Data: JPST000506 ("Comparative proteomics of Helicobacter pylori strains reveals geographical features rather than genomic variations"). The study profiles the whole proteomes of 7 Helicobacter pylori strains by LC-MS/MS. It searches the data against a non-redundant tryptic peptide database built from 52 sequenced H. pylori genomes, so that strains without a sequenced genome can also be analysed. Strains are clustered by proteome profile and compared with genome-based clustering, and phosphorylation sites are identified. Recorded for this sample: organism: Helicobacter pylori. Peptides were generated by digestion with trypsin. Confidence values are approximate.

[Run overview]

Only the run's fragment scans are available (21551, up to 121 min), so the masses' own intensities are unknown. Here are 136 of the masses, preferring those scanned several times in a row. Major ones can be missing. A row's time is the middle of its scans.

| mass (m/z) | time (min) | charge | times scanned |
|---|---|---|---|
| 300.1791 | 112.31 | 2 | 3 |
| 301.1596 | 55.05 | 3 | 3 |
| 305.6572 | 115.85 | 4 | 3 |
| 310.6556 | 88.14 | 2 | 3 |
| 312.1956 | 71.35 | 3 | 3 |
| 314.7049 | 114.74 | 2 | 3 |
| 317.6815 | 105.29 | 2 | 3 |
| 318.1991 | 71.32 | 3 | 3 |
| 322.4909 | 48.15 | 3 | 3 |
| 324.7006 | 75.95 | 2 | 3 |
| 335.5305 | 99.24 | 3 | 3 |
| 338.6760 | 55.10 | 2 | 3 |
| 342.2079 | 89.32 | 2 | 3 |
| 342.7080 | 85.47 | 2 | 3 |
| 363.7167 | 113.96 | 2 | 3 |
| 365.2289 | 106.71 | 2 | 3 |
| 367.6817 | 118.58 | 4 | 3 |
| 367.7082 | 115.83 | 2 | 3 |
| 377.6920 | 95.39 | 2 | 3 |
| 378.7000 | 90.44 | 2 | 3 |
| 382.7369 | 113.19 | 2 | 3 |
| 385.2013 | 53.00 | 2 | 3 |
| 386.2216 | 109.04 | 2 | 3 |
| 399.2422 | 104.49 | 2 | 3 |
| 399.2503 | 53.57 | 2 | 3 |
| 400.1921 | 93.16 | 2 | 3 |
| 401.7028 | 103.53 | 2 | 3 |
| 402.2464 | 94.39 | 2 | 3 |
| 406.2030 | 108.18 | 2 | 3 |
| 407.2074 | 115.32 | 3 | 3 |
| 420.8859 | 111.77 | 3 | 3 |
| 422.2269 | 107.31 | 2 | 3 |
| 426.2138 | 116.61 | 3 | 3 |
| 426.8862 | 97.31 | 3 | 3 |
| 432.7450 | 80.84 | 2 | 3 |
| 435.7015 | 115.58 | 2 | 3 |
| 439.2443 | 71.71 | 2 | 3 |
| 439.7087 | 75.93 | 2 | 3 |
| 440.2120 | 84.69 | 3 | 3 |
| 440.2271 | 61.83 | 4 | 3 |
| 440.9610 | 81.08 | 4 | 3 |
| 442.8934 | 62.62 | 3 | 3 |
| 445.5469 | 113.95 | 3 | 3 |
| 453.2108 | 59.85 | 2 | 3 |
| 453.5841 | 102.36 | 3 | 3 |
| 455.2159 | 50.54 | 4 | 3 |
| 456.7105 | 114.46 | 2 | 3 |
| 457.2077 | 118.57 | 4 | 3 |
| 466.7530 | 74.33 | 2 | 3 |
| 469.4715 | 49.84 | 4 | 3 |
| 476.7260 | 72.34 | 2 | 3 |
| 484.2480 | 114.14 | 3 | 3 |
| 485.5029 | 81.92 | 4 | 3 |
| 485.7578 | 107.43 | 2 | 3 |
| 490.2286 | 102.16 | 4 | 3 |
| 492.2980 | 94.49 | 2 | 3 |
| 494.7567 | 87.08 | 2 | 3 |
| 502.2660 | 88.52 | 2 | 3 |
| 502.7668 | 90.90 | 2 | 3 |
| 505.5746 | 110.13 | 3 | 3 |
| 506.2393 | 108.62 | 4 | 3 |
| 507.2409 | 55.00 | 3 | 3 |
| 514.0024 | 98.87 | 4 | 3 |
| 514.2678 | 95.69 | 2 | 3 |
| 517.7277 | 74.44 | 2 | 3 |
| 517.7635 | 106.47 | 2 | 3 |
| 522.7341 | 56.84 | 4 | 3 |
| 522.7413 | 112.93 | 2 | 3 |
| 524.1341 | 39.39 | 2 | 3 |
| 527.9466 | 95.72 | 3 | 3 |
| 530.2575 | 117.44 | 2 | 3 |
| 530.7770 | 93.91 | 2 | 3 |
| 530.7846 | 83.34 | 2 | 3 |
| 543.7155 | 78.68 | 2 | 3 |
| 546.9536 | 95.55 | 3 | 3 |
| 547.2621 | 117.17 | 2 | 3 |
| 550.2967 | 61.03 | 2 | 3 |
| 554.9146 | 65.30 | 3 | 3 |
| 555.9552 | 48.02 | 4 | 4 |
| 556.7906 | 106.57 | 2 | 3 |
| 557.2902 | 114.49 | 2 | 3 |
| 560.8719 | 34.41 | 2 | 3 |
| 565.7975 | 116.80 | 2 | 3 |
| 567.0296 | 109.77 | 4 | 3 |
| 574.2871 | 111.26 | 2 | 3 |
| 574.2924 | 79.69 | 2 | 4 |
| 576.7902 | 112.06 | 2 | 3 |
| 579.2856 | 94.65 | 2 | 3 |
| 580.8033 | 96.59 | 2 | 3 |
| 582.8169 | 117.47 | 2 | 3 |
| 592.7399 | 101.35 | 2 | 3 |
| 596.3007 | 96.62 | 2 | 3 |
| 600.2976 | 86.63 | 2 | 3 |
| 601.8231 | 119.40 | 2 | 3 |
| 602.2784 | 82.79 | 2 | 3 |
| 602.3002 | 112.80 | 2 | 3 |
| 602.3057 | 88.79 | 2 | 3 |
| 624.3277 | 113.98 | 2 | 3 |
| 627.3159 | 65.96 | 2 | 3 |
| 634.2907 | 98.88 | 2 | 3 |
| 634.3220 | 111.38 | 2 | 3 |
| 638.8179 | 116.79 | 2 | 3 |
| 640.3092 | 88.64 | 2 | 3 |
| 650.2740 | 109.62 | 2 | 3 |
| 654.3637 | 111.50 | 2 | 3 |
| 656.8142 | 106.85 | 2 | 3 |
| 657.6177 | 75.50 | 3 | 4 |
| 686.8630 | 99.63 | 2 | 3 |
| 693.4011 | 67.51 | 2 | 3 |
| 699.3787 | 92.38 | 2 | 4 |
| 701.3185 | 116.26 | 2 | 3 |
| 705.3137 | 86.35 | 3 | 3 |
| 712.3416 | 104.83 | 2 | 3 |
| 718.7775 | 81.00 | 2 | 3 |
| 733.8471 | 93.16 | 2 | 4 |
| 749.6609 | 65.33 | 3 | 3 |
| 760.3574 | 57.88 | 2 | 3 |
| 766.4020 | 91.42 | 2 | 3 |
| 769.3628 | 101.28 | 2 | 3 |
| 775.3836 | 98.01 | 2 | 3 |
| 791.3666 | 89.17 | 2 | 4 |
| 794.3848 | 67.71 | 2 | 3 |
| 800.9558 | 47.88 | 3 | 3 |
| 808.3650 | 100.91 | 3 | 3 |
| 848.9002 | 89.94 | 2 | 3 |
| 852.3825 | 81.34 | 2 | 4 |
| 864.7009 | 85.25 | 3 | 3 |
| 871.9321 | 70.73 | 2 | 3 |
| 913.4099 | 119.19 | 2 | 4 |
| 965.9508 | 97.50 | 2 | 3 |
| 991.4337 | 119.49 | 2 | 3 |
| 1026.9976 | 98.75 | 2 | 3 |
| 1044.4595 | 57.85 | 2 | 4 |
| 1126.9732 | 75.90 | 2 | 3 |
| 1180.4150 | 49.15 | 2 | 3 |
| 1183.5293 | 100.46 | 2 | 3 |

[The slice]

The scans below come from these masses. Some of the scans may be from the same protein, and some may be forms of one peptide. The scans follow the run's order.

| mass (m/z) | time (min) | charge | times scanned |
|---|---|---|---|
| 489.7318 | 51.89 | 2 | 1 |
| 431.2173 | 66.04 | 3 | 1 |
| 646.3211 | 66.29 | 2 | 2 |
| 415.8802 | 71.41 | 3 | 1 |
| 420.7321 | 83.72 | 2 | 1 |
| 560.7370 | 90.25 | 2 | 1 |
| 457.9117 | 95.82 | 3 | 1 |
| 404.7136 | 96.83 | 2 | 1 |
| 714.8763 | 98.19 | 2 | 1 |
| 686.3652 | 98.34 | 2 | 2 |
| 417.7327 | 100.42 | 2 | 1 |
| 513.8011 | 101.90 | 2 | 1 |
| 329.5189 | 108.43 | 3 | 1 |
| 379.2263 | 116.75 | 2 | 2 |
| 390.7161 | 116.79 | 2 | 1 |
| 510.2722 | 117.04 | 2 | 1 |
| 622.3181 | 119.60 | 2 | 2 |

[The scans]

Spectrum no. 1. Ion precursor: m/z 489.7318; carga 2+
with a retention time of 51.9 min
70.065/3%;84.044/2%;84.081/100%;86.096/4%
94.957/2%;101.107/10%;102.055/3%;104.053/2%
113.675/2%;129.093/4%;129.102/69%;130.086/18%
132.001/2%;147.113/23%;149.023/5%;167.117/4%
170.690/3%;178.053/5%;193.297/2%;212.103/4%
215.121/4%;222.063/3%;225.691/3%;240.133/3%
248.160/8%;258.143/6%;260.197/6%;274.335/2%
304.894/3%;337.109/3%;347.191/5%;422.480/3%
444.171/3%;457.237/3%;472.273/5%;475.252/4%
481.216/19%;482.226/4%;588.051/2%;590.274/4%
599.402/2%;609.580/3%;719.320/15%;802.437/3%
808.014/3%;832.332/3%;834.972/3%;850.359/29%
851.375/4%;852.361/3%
Possible peptides:
- KMEDQAEK (confident)
From: Sodium:calcium antiporter (HGK51_00605, A0ABD7CBC3)
Interpreted peaks: 147.113 is y1; 347.191 is y3; 475.252 is y4; 590.274 is y5; 719.320 is y6; 850.359 is y7; 129.102 is y1-H2O; 130.086 is y1-NH3; 258.143 is y2-H2O; 457.237 is y4-H2O; 101.107 is a1; 481.216 is p-NH3++; 444.171 is int(EDQA); 84.044 is Imm-E-H2O; 84.081 is Imm-K-NH3; 102.055 is Imm-E; 104.053 is Imm-M

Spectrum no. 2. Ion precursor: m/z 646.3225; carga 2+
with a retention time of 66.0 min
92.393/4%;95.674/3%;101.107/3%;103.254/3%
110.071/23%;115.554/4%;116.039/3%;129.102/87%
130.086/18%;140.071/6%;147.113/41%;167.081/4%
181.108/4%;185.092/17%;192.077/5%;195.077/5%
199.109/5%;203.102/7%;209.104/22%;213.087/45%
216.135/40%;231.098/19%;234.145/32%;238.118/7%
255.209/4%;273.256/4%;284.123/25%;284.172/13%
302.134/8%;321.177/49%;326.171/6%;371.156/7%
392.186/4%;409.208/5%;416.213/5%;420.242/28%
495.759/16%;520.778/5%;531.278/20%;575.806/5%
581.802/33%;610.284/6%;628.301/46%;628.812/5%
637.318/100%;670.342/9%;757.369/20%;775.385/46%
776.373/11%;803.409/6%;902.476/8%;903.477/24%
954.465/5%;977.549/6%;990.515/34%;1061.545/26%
Possible peptides:
- ETASKEPEVSSK (confident)
From: a variant or close relative of Sodium:calcium antiporter (HGK51_00605, A0ABD7CBC3)
Interpreted peaks: 147.113 is y1; 234.145 is y2; 321.177 is y3; 420.242 is y4; 775.385 is y7; 903.477 is y8; 990.515 is y9; 495.759 is y9++; 1061.545 is y10; 531.278 is y10++; 581.802 is y11++; 231.098 is b2; 302.134 is b3; 129.102 is y1-H2O; 130.086 is y1-NH3; 216.135 is y2-H2O; 757.369 is y7-H2O; 213.087 is b2-H2O; 284.123 is b3-H2O; 371.156 is b4-H2O; 628.301 is b6-H2O; 203.102 is a2; 637.318 is p-H2O++; 326.171 is int(PEV); 416.213 is int(ASKE); 101.107 is Imm-K

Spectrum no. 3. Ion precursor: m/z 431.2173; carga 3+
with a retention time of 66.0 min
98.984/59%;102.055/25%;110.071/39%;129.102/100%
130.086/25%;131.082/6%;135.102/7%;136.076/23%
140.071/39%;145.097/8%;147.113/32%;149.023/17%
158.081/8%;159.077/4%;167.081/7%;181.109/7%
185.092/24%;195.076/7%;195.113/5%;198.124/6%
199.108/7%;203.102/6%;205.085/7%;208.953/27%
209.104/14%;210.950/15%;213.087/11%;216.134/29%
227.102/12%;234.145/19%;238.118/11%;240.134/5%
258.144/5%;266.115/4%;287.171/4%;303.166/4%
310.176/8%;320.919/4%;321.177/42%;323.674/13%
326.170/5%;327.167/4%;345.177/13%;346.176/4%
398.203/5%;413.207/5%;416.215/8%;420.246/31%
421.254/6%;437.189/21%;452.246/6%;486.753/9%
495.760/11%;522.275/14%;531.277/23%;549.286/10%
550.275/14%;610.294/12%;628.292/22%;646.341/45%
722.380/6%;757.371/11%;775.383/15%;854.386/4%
Same neutral mass as scan 2, in a different charge state and at about the same time. Recurring here: that scan's y1, y2, y3, y4, y7, y9++ and y10++.
Possible peptides:
- ETASKEPEVSSK (confident)
From: a variant or close relative of Sodium:calcium antiporter (HGK51_00605, A0ABD7CBC3)
Interpreted peaks: 147.113 is y1; 234.145 is y2; 321.177 is y3; 420.246 is y4; 549.286 is y5; 646.341 is y6; 323.674 is y6++; 775.383 is y7; 452.246 is y8++; 495.760 is y9++; 531.277 is y10++; 129.102 is y1-H2O; 130.086 is y1-NH3; 216.134 is y2-H2O; 303.166 is y3-H2O; 757.371 is y7-H2O; 486.753 is y9-H2O++; 522.275 is y10-H2O++; 213.087 is b2-H2O; 628.292 is b6-H2O; 854.386 is b8-H2O; 102.055 is a1; 203.102 is a2; 131.082 is int(AS-CO); 159.077 is int(AS); 199.108 is int(EP-CO); 227.102 is int(EP); 240.134 is int(KE-H2O); 258.144 is int(KE); 287.171 is int(ASK); 326.170 is int(PEV); 327.167 is int(SKE-H2O); 345.177 is int(SKE); 416.215 is int(ASKE)

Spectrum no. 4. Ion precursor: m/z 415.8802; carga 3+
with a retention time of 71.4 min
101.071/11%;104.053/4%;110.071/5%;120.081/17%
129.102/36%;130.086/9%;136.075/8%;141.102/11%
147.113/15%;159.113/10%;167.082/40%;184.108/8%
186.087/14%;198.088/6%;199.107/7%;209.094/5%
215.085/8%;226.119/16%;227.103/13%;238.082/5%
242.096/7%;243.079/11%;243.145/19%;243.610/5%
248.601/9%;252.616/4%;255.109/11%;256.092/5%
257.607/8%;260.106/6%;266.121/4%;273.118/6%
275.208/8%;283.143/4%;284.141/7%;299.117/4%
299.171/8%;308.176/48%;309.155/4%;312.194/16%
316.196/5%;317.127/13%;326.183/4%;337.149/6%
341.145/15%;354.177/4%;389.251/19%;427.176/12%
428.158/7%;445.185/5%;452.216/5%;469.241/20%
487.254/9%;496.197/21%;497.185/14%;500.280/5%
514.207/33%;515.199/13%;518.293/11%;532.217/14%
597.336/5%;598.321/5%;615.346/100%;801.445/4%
Possible peptides:
- QMGQSVPENKK (confident)
From: a variant or close relative of Chaperone protein HtpG (htpG, P56116)
Interpreted peaks: 147.113 is y1; 275.208 is y2; 389.251 is y3; 518.293 is y4; 615.346 is y5; 308.176 is y5++; 801.445 is y7; 260.106 is b2; 317.127 is b3; 445.185 is b4; 532.217 is b5; 129.102 is y1-H2O; 130.086 is y1-NH3; 500.280 is y4-H2O; 597.336 is y5-H2O; 598.321 is y5-NH3; 299.171 is y5-H2O++; 242.096 is b2-H2O; 243.079 is b2-NH3; 299.117 is b3-H2O; 427.176 is b4-H2O; 428.158 is b4-NH3; 514.207 is b5-H2O; 101.071 is a1; 186.087 is int(GQ); 199.107 is int(PE-CO); 209.094 is int(PE-H2O); 227.103 is int(PE); 243.145 is int(NK); 255.109 is int(GQS-H2O); 273.118 is int(GQS); 341.145 is int(PEN); 469.241 is int(PENK); 104.053 is Imm-M

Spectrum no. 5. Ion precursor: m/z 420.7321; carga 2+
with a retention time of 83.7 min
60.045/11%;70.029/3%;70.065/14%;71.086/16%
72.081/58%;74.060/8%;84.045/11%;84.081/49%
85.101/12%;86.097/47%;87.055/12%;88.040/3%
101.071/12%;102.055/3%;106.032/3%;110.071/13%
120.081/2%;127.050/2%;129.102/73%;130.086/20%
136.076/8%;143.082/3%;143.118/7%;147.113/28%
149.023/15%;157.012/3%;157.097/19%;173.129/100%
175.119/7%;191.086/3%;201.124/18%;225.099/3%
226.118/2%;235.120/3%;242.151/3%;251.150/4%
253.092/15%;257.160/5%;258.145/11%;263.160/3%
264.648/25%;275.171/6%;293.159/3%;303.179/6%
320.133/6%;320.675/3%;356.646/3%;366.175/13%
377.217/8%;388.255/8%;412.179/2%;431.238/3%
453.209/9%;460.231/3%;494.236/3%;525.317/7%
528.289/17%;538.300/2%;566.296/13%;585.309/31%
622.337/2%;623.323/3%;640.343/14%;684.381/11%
Possible peptides:
- SLDHLQK (confident)
From: Peptidase M23 (BB413_05260, A0A2A6XGI0)
Interpreted peaks: 147.113 is y1; 275.171 is y2; 388.255 is y3; 525.317 is y4; 263.160 is y4++; 640.343 is y5; 320.675 is y5++; 377.217 is y6++; 201.124 is b2; 453.209 is b4; 566.296 is b5; 129.102 is y1-H2O; 130.086 is y1-NH3; 257.160 is y2-H2O; 258.145 is y2-NH3; 622.337 is y5-H2O; 60.045 is a1; 173.129 is a2; 538.300 is a5; 366.175 is int(LDH); 494.236 is int(DHLQ); 84.045 is Imm-Q-NH3; 84.081 is Imm-K-NH3; 86.097 is Imm-L/I; 88.040 is Imm-D; 101.071 is Imm-Q; 110.071 is Imm-H

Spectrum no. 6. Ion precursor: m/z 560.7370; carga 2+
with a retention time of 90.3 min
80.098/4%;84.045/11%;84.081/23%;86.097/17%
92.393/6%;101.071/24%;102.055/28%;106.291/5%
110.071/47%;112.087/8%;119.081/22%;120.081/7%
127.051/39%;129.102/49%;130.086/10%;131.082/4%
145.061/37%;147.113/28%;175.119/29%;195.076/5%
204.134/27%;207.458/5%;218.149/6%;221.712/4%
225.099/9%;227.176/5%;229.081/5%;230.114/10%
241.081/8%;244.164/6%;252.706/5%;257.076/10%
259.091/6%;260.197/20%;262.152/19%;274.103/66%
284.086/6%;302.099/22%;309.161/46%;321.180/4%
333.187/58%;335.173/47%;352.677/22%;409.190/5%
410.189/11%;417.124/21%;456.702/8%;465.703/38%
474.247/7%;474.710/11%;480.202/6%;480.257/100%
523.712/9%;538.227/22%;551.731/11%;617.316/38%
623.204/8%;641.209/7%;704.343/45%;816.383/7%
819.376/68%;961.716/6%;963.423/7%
Possible peptides:
- [Carbamidomethyl]-DEDSHFASR (leaning)
- D[Carbamidomethyl]EDSHFASR (doubtful)
The peaks do not settle the modification site.
From: Chaperone protein HtpG (htpG, P56116)
Interpreted peaks for the first candidate: 175.119 is y1; 262.152 is y2; 333.187 is y3; 480.257 is y4; 617.316 is y5; 309.161 is y5++; 704.343 is y6; 352.677 is y6++; 819.376 is y7; 410.189 is y7++; 474.710 is y8++; 302.099 is b2; 417.124 is b3; 641.209 is b5; 465.703 is y8-H2O++; 284.086 is b2-H2O; 623.204 is b5-H2O; 145.061 is a1; 274.103 is a2; 551.731 is p-H2O++; 225.099 is int(SH); 84.045 is Imm-E-H2O; 102.055 is Imm-E; 110.071 is Imm-H; 112.087 is Imm-R-NH3; 120.081 is Imm-F

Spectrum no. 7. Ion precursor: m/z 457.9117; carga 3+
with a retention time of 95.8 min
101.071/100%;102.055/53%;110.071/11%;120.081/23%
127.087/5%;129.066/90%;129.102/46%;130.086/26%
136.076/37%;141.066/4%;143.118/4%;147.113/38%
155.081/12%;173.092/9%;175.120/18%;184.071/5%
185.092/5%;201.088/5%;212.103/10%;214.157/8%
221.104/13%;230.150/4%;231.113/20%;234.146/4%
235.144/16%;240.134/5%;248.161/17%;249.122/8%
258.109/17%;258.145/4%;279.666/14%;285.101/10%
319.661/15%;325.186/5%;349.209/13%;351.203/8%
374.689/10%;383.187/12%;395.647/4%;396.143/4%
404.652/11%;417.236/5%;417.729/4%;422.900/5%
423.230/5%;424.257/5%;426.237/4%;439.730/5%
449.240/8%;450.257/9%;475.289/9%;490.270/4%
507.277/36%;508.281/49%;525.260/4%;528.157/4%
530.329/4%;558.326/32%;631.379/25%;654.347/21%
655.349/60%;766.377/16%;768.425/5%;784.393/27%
Possible peptides:
- KESLQNNPNLSK (fairly confident)
From: Hydrogenase/urease maturation factor HypB (hypB, Q9ZKU8)
Interpreted peaks: 147.113 is y1; 234.146 is y2; 558.326 is y5; 279.666 is y5++; 258.145 is b2; 173.092 is b3++; 129.102 is y1-H2O; 130.086 is y1-NH3; 240.134 is b2-H2O; 230.150 is a2; 325.186 is int(PNL); 101.071 is Imm-Q; 102.055 is Imm-E

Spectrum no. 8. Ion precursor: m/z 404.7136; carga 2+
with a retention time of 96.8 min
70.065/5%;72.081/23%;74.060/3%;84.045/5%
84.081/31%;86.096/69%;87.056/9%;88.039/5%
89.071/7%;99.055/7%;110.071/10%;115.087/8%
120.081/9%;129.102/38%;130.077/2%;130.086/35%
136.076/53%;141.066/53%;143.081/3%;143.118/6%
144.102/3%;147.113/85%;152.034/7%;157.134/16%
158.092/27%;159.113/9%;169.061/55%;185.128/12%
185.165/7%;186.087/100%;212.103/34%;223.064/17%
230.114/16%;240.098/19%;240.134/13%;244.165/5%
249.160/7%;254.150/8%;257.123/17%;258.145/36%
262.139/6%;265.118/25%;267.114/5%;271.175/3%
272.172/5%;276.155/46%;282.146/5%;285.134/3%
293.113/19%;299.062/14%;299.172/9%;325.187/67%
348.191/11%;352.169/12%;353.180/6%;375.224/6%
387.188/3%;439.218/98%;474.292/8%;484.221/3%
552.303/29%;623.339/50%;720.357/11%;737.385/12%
Possible peptides:
- ANALYEK (confident)
From: Arginine--tRNA ligase (argS, A0AAE7AN45)
Interpreted peaks: 147.113 is y1; 276.155 is y2; 439.218 is y3; 552.303 is y4; 623.339 is y5; 737.385 is y6; 186.087 is b2; 257.123 is b3; 129.102 is y1-H2O; 130.086 is y1-NH3; 258.145 is y2-H2O; 720.357 is y6-NH3; 169.061 is b2-NH3; 240.098 is b3-NH3; 353.180 is b4-NH3; 158.092 is a2; 157.134 is int(AL-CO); 185.128 is int(AL); 265.118 is int(YE-CO); 293.113 is int(YE); 299.172 is int(NAL); 348.191 is int(ALY); 84.045 is Imm-E-H2O; 84.081 is Imm-K-NH3; 86.096 is Imm-L/I; 87.056 is Imm-N; 136.076 is Imm-Y

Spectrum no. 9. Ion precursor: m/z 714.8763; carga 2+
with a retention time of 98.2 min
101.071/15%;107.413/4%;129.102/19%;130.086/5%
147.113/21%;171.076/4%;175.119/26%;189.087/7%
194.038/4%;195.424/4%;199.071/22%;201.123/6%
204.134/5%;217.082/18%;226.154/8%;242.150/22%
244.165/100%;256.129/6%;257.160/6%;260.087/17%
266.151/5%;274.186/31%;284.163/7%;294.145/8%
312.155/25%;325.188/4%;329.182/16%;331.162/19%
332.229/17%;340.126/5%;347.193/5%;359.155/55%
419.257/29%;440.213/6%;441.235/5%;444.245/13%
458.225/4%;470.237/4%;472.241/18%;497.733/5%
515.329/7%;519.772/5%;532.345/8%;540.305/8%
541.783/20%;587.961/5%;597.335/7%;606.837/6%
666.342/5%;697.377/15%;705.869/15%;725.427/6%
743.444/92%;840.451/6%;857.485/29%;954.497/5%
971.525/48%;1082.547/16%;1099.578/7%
Possible peptides:
- ESLQNNPNLSK[Carbamidomethyl]K (leaning)
From: Hydrogenase/urease maturation factor HypB (hypB, Q9ZKU8), if the peptide is right
Interpreted peaks: 147.113 is y1; 332.229 is y2; 419.257 is y3; 532.345 is y4; 743.444 is y6; 857.485 is y7; 971.525 is y8; 1099.578 is y9; 606.837 is y10++; 217.082 is b2; 458.225 is b4; 129.102 is y1-H2O; 130.086 is y1-NH3; 725.427 is y6-H2O; 840.451 is y7-NH3; 954.497 is y8-NH3; 541.783 is y9-NH3++; 199.071 is b2-H2O; 312.155 is b3-H2O; 440.213 is b4-H2O; 189.087 is a2; 705.869 is p-H2O++; 201.123 is int(SL); 242.150 is int(LQ); 325.188 is int(PNL); 329.182 is int(SLQ); 470.237 is int(LQNN); 597.335 is int(PNLSK[Carbamidomethyl]); 101.071 is Imm-Q

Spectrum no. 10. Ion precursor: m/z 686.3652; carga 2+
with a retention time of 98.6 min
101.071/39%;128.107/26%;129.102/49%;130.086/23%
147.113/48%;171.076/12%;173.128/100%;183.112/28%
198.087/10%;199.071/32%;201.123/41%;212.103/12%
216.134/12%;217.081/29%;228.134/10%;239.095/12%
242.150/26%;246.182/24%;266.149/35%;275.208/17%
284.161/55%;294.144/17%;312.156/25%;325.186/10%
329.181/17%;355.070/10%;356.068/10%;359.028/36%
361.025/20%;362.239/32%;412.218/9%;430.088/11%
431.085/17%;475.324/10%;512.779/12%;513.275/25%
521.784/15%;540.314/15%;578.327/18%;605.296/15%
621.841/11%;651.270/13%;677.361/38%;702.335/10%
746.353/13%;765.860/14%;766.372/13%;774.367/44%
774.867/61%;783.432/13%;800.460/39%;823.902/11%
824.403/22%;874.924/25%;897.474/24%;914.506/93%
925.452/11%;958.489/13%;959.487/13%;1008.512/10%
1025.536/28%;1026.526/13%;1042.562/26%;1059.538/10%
Possible peptides:
- ESLQNNPNLSKK (confident)
From: Hydrogenase/urease maturation factor HypB (hypB, Q9ZKU8)
Interpreted peaks: 147.113 is y1; 275.208 is y2; 362.239 is y3; 475.324 is y4; 800.460 is y7; 914.506 is y8; 1042.562 is y9; 521.784 is y9++; 578.327 is y10++; 621.841 is y11++; 217.081 is b2; 129.102 is y1-H2O; 130.086 is y1-NH3; 783.432 is y7-NH3; 897.474 is y8-NH3; 1025.536 is y9-NH3; 512.779 is y9-H2O++; 513.275 is y9-NH3++; 199.071 is b2-H2O; 312.156 is b3-H2O; 677.361 is p-H2O++; 325.186 is int(PNL); 329.181 is int(SLQ); 412.218 is int(PNLS); 540.314 is int(PNLSK); 101.071 is Imm-Q

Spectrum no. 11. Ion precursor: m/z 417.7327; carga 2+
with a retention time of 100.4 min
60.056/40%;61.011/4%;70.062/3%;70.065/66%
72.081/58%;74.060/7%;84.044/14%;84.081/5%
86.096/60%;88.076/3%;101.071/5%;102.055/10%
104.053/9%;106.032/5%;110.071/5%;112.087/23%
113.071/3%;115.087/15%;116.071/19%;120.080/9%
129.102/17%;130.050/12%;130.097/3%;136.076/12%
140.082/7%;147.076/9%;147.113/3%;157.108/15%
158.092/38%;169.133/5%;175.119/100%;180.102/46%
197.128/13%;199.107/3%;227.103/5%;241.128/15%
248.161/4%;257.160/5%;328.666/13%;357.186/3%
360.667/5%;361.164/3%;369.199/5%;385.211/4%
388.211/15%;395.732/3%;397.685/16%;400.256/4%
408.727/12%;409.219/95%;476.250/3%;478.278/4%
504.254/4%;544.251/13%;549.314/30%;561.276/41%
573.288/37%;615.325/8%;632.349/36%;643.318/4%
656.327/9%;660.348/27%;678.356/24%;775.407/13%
Possible peptides:
- REAFGVR (confident)
From: Lipid A biosynthesis lauroyl acyltransferase (HG562_01665, A0AAE7P658)
Interpreted peaks: 175.119 is y1; 478.278 is y4; 549.314 is y5; 678.356 is y6; 357.186 is b3; 504.254 is b4; 561.276 is b5; 660.348 is b6; 157.108 is y1-H2O; 158.092 is y1-NH3; 257.160 is y2-NH3; 544.251 is b5-NH3; 643.318 is b6-NH3; 632.349 is a6; 408.727 is p-H2O++; 409.219 is p-NH3++; 72.081 is Imm-V; 84.044 is Imm-E-H2O; 102.055 is Imm-E; 112.087 is Imm-R-NH3; 120.080 is Imm-F

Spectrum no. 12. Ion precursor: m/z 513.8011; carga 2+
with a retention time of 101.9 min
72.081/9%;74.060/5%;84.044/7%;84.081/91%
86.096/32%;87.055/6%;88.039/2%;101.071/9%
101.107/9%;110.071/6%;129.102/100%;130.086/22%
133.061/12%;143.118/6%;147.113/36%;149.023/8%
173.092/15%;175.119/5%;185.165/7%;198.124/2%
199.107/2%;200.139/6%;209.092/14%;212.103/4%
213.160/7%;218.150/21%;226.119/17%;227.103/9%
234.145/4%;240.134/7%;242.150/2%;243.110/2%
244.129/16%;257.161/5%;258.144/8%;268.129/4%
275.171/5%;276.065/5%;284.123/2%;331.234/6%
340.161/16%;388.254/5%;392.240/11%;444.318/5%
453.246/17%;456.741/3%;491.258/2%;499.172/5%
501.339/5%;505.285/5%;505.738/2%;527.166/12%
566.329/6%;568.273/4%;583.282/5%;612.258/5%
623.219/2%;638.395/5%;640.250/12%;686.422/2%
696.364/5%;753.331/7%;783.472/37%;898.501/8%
Possible peptides:
- KDPNQLIAK (confident)
From: Epoxyqueuosine reductase QueH (queH, O24926)
Interpreted peaks: 147.113 is y1; 218.150 is y2; 331.234 is y3; 444.318 is y4; 686.422 is y6; 783.472 is y7; 392.240 is y7++; 898.501 is y8; 244.129 is b2; 583.282 is b5; 696.364 is b6; 129.102 is y1-H2O; 130.086 is y1-NH3; 200.139 is y2-H2O; 226.119 is b2-H2O; 227.103 is b2-NH3; 101.107 is a1; 505.285 is p-NH3++; 340.161 is int(PNQ); 453.246 is int(PNQL); 566.329 is int(PNQLI); 84.044 is Imm-Q-NH3; 84.081 is Imm-K-NH3; 86.096 is Imm-L/I; 87.055 is Imm-N; 88.039 is Imm-D; 101.071 is Imm-Q

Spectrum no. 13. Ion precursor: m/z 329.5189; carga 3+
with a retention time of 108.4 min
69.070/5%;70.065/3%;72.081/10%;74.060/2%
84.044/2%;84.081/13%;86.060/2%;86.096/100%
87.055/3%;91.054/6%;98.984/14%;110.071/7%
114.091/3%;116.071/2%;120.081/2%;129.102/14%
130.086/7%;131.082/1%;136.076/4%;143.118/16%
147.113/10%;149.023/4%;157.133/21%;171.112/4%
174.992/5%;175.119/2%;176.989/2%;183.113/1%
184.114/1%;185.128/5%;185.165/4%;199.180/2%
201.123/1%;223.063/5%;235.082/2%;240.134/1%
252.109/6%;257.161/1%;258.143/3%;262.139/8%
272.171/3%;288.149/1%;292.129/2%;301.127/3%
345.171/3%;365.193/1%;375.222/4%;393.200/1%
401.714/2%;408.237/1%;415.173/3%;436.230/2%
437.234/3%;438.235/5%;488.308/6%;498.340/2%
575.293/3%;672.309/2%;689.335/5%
Possible peptides:
- IALNHYQK (confident)
From: D-lactate dehydrogenase (cytochrome) (C2R92_05145, A0A2T6SR52)
Interpreted peaks: 147.113 is y1; 74.060 is y1++; 438.235 is y3; 575.293 is y4; 288.149 is y4++; 689.335 is y5; 345.171 is y5++; 401.714 is y6++; 437.234 is y7++; 185.128 is b2; 129.102 is y1-H2O; 130.086 is y1-NH3; 257.161 is y2-H2O; 258.143 is y2-NH3; 672.309 is y5-NH3; 393.200 is y6-NH3++; 157.133 is a2; 252.109 is int(NH); 292.129 is int(YQ); 301.127 is int(HY); 365.193 is int(LNH); 415.173 is int(NHY); 436.230 is int(ALNH); 84.044 is Imm-Q-NH3; 84.081 is Imm-K-NH3; 86.096 is Imm-L/I; 87.055 is Imm-N; 110.071 is Imm-H; 136.076 is Imm-Y

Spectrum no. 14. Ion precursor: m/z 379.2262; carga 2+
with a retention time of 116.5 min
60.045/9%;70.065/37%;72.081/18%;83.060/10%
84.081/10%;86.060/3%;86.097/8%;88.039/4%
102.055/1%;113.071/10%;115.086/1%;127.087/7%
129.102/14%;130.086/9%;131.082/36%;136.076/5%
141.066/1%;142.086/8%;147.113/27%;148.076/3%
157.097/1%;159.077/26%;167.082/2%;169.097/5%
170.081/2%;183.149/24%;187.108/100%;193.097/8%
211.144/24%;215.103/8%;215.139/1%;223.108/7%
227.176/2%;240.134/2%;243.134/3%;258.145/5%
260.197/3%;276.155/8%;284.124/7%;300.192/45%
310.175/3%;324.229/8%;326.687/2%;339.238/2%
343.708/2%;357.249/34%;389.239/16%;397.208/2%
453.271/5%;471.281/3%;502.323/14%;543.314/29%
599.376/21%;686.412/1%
Possible peptides:
- ASPLLEK (tentative)
- ASPILEK (tentative)
The I/L forms fit the peaks equally well.
From: Chaperone protein HtpG (htpG, P56116)
Interpreted peaks for the first candidate: 147.113 is y1; 276.155 is y2; 389.239 is y3; 502.323 is y4; 599.376 is y5; 300.192 is y5++; 686.412 is y6; 343.708 is y6++; 159.077 is b2; 129.102 is y1-H2O; 130.086 is y1-NH3; 258.145 is y2-H2O; 141.066 is b2-H2O; 131.082 is a2; 324.229 is int(PLL); 453.271 is int(PLLE); 60.045 is Imm-S; 70.065 is Imm-P; 84.081 is Imm-K-NH3; 86.097 is Imm-L/I; 102.055 is Imm-E

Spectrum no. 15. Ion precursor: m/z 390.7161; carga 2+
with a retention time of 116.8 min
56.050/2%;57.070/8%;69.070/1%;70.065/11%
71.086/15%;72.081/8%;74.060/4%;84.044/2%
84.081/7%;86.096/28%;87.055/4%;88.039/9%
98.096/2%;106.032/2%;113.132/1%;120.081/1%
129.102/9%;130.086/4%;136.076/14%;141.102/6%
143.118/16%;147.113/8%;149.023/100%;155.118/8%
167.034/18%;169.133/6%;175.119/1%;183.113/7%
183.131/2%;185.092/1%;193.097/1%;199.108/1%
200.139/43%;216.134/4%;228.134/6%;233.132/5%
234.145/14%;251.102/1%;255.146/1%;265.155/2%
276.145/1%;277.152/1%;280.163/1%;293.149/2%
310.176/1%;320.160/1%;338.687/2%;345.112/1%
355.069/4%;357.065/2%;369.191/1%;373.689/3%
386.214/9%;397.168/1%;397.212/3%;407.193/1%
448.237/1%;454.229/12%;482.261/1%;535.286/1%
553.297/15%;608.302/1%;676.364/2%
Possible peptides:
- NIVGYSK (confident)
From: Carbamoyl phosphate synthase large chain (carB, A0ABD7CDI0)
Interpreted peaks: 147.113 is y1; 234.145 is y2; 397.212 is y3; 454.229 is y4; 553.297 is y5; 277.152 is y5++; 228.134 is b2; 129.102 is y1-H2O; 130.086 is y1-NH3; 216.134 is y2-H2O; 535.286 is y5-H2O; 310.176 is b3-NH3; 87.055 is a1; 200.139 is a2; 320.160 is int(VGY); 407.193 is int(VGYS); 72.081 is Imm-V; 84.081 is Imm-K-NH3; 86.096 is Imm-L/I; 136.076 is Imm-Y

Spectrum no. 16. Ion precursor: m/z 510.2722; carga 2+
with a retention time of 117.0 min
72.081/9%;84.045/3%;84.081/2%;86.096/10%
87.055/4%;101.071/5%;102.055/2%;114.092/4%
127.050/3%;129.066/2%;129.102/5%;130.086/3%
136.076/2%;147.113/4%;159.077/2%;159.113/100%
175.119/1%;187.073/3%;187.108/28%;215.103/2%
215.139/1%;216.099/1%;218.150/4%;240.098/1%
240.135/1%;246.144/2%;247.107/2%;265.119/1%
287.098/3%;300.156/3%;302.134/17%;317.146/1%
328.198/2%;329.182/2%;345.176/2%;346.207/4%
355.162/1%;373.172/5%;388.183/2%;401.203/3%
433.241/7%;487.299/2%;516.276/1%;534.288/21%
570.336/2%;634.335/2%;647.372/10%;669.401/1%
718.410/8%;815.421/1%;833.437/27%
Possible peptides:
- SVDAITSQAK (confident)
From: Dentin sialophosphopreproprotein (F7218_01960, A0A7K1NZ44)
Interpreted peaks: 147.113 is y1; 218.150 is y2; 346.207 is y3; 433.241 is y4; 534.288 is y5; 647.372 is y6; 718.410 is y7; 833.437 is y8; 187.108 is b2; 302.134 is b3; 373.172 is b4; 129.102 is y1-H2O; 130.086 is y1-NH3; 328.198 is y3-H2O; 329.182 is y3-NH3; 516.276 is y5-H2O; 815.421 is y8-H2O; 355.162 is b4-H2O; 159.113 is a2; 345.176 is a4; 159.077 is int(DA-CO); 187.073 is int(DA); 215.103 is int(VD); 215.139 is int(IT); 216.099 is int(SQ); 300.156 is int(DAI); 317.146 is int(TSQ); 388.183 is int(TSQA); 401.203 is int(DAIT); 72.081 is Imm-V; 84.045 is Imm-Q-NH3; 84.081 is Imm-K-NH3; 86.096 is Imm-L/I; 101.071 is Imm-Q

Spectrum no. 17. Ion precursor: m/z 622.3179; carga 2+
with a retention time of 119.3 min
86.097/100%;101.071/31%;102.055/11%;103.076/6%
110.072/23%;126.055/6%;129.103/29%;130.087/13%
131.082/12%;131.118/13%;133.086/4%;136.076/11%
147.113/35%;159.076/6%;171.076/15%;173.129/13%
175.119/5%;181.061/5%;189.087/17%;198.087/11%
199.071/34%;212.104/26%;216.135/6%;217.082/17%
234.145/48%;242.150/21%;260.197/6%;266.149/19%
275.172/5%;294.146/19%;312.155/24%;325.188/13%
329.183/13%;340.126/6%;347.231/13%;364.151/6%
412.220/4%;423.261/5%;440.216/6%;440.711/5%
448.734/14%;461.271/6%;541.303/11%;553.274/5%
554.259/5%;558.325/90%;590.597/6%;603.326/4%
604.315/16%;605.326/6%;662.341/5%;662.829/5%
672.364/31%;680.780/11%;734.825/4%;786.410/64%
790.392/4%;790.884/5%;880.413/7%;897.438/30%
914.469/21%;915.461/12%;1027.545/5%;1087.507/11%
Compared with scan 7, the neutral mass is about 128.09 Da lighter. Shared peaks include that scan's y1, y2 and y5.
Possible peptides:
- ESLQNNPNLSK (confident)
From: Hydrogenase/urease maturation factor HypB (hypB, Q9ZKU8)
Interpreted peaks: 147.113 is y1; 234.145 is y2; 347.231 is y3; 461.271 is y4; 558.325 is y5; 672.364 is y6; 786.410 is y7; 914.469 is y8; 1027.545 is y9; 217.082 is b2; 129.103 is y1-H2O; 130.087 is y1-NH3; 216.135 is y2-H2O; 541.303 is y5-NH3; 897.438 is y8-NH3; 448.734 is y8-H2O++; 199.071 is b2-H2O; 312.155 is b3-H2O; 440.216 is b4-H2O; 554.259 is b5-H2O; 102.055 is a1; 189.087 is a2; 212.104 is int(NP); 242.150 is int(LQ); 325.188 is int(PNL); 329.183 is int(SLQ); 412.220 is int(PNLS); 86.097 is Imm-L/I; 101.071 is Imm-Q

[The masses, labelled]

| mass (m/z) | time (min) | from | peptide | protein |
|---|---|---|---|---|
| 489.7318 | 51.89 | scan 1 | KMEDQAEK | Sodium:calcium antiporter (A0ABD7CBC3) |
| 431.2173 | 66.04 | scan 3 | ETASKEPEVSSK | a variant or close relative of Sodium:calcium antiporter (A0ABD7CBC3) |
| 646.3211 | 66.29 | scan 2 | ETASKEPEVSSK | a variant or close relative of Sodium:calcium antiporter (A0ABD7CBC3) |
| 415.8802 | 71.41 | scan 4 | QMGQSVPENKK | a variant or close relative of htpG |
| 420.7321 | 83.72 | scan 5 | SLDHLQK | Peptidase M23 (A0A2A6XGI0) |
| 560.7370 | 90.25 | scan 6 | [Carbamidomethyl]-DEDSHFASR (site uncertain) | htpG |
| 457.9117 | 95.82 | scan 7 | KESLQNNPNLSK | hypB |
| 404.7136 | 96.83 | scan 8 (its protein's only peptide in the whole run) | ANALYEK | argS (rests on one peptide) |
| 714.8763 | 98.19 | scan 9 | ESLQNNPNLSK[Carbamidomethyl]K (uncertain) | hypB, if the peptide is right |
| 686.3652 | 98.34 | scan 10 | ESLQNNPNLSKK | hypB |
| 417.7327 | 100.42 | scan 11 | REAFGVR | Lipid A biosynthesis lauroyl acyltransferase (A0AAE7P658) |
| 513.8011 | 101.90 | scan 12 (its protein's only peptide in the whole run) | KDPNQLIAK | queH (rests on one peptide) |
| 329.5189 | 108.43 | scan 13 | IALNHYQK | D-lactate dehydrogenase (cytochrome) (A0A2T6SR52) |
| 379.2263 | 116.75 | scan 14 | ASPLLEK (I or L uncertain) | htpG |
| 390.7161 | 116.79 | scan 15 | NIVGYSK | carB |
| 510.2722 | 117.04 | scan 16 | SVDAITSQAK | Dentin sialophosphopreproprotein (A0A7K1NZ44) |
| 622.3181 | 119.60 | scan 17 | ESLQNNPNLSK | hypB |

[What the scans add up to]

- Scans 1, 2 and 3: 2 peptides of Sodium:calcium antiporter (HGK51_00605, A0ABD7CBC3) or of its close relatives.
- Scans 4, 6 and 14: 3 peptides of Chaperone protein HtpG (htpG, P56116) or of its close relatives.
- Scans 7, 10 and 17: 3 peptides of Hydrogenase/urease maturation factor HypB (hypB, Q9ZKU8). These scans cover residues 6-18 of its 242 residues. Scan 9 may belong here too.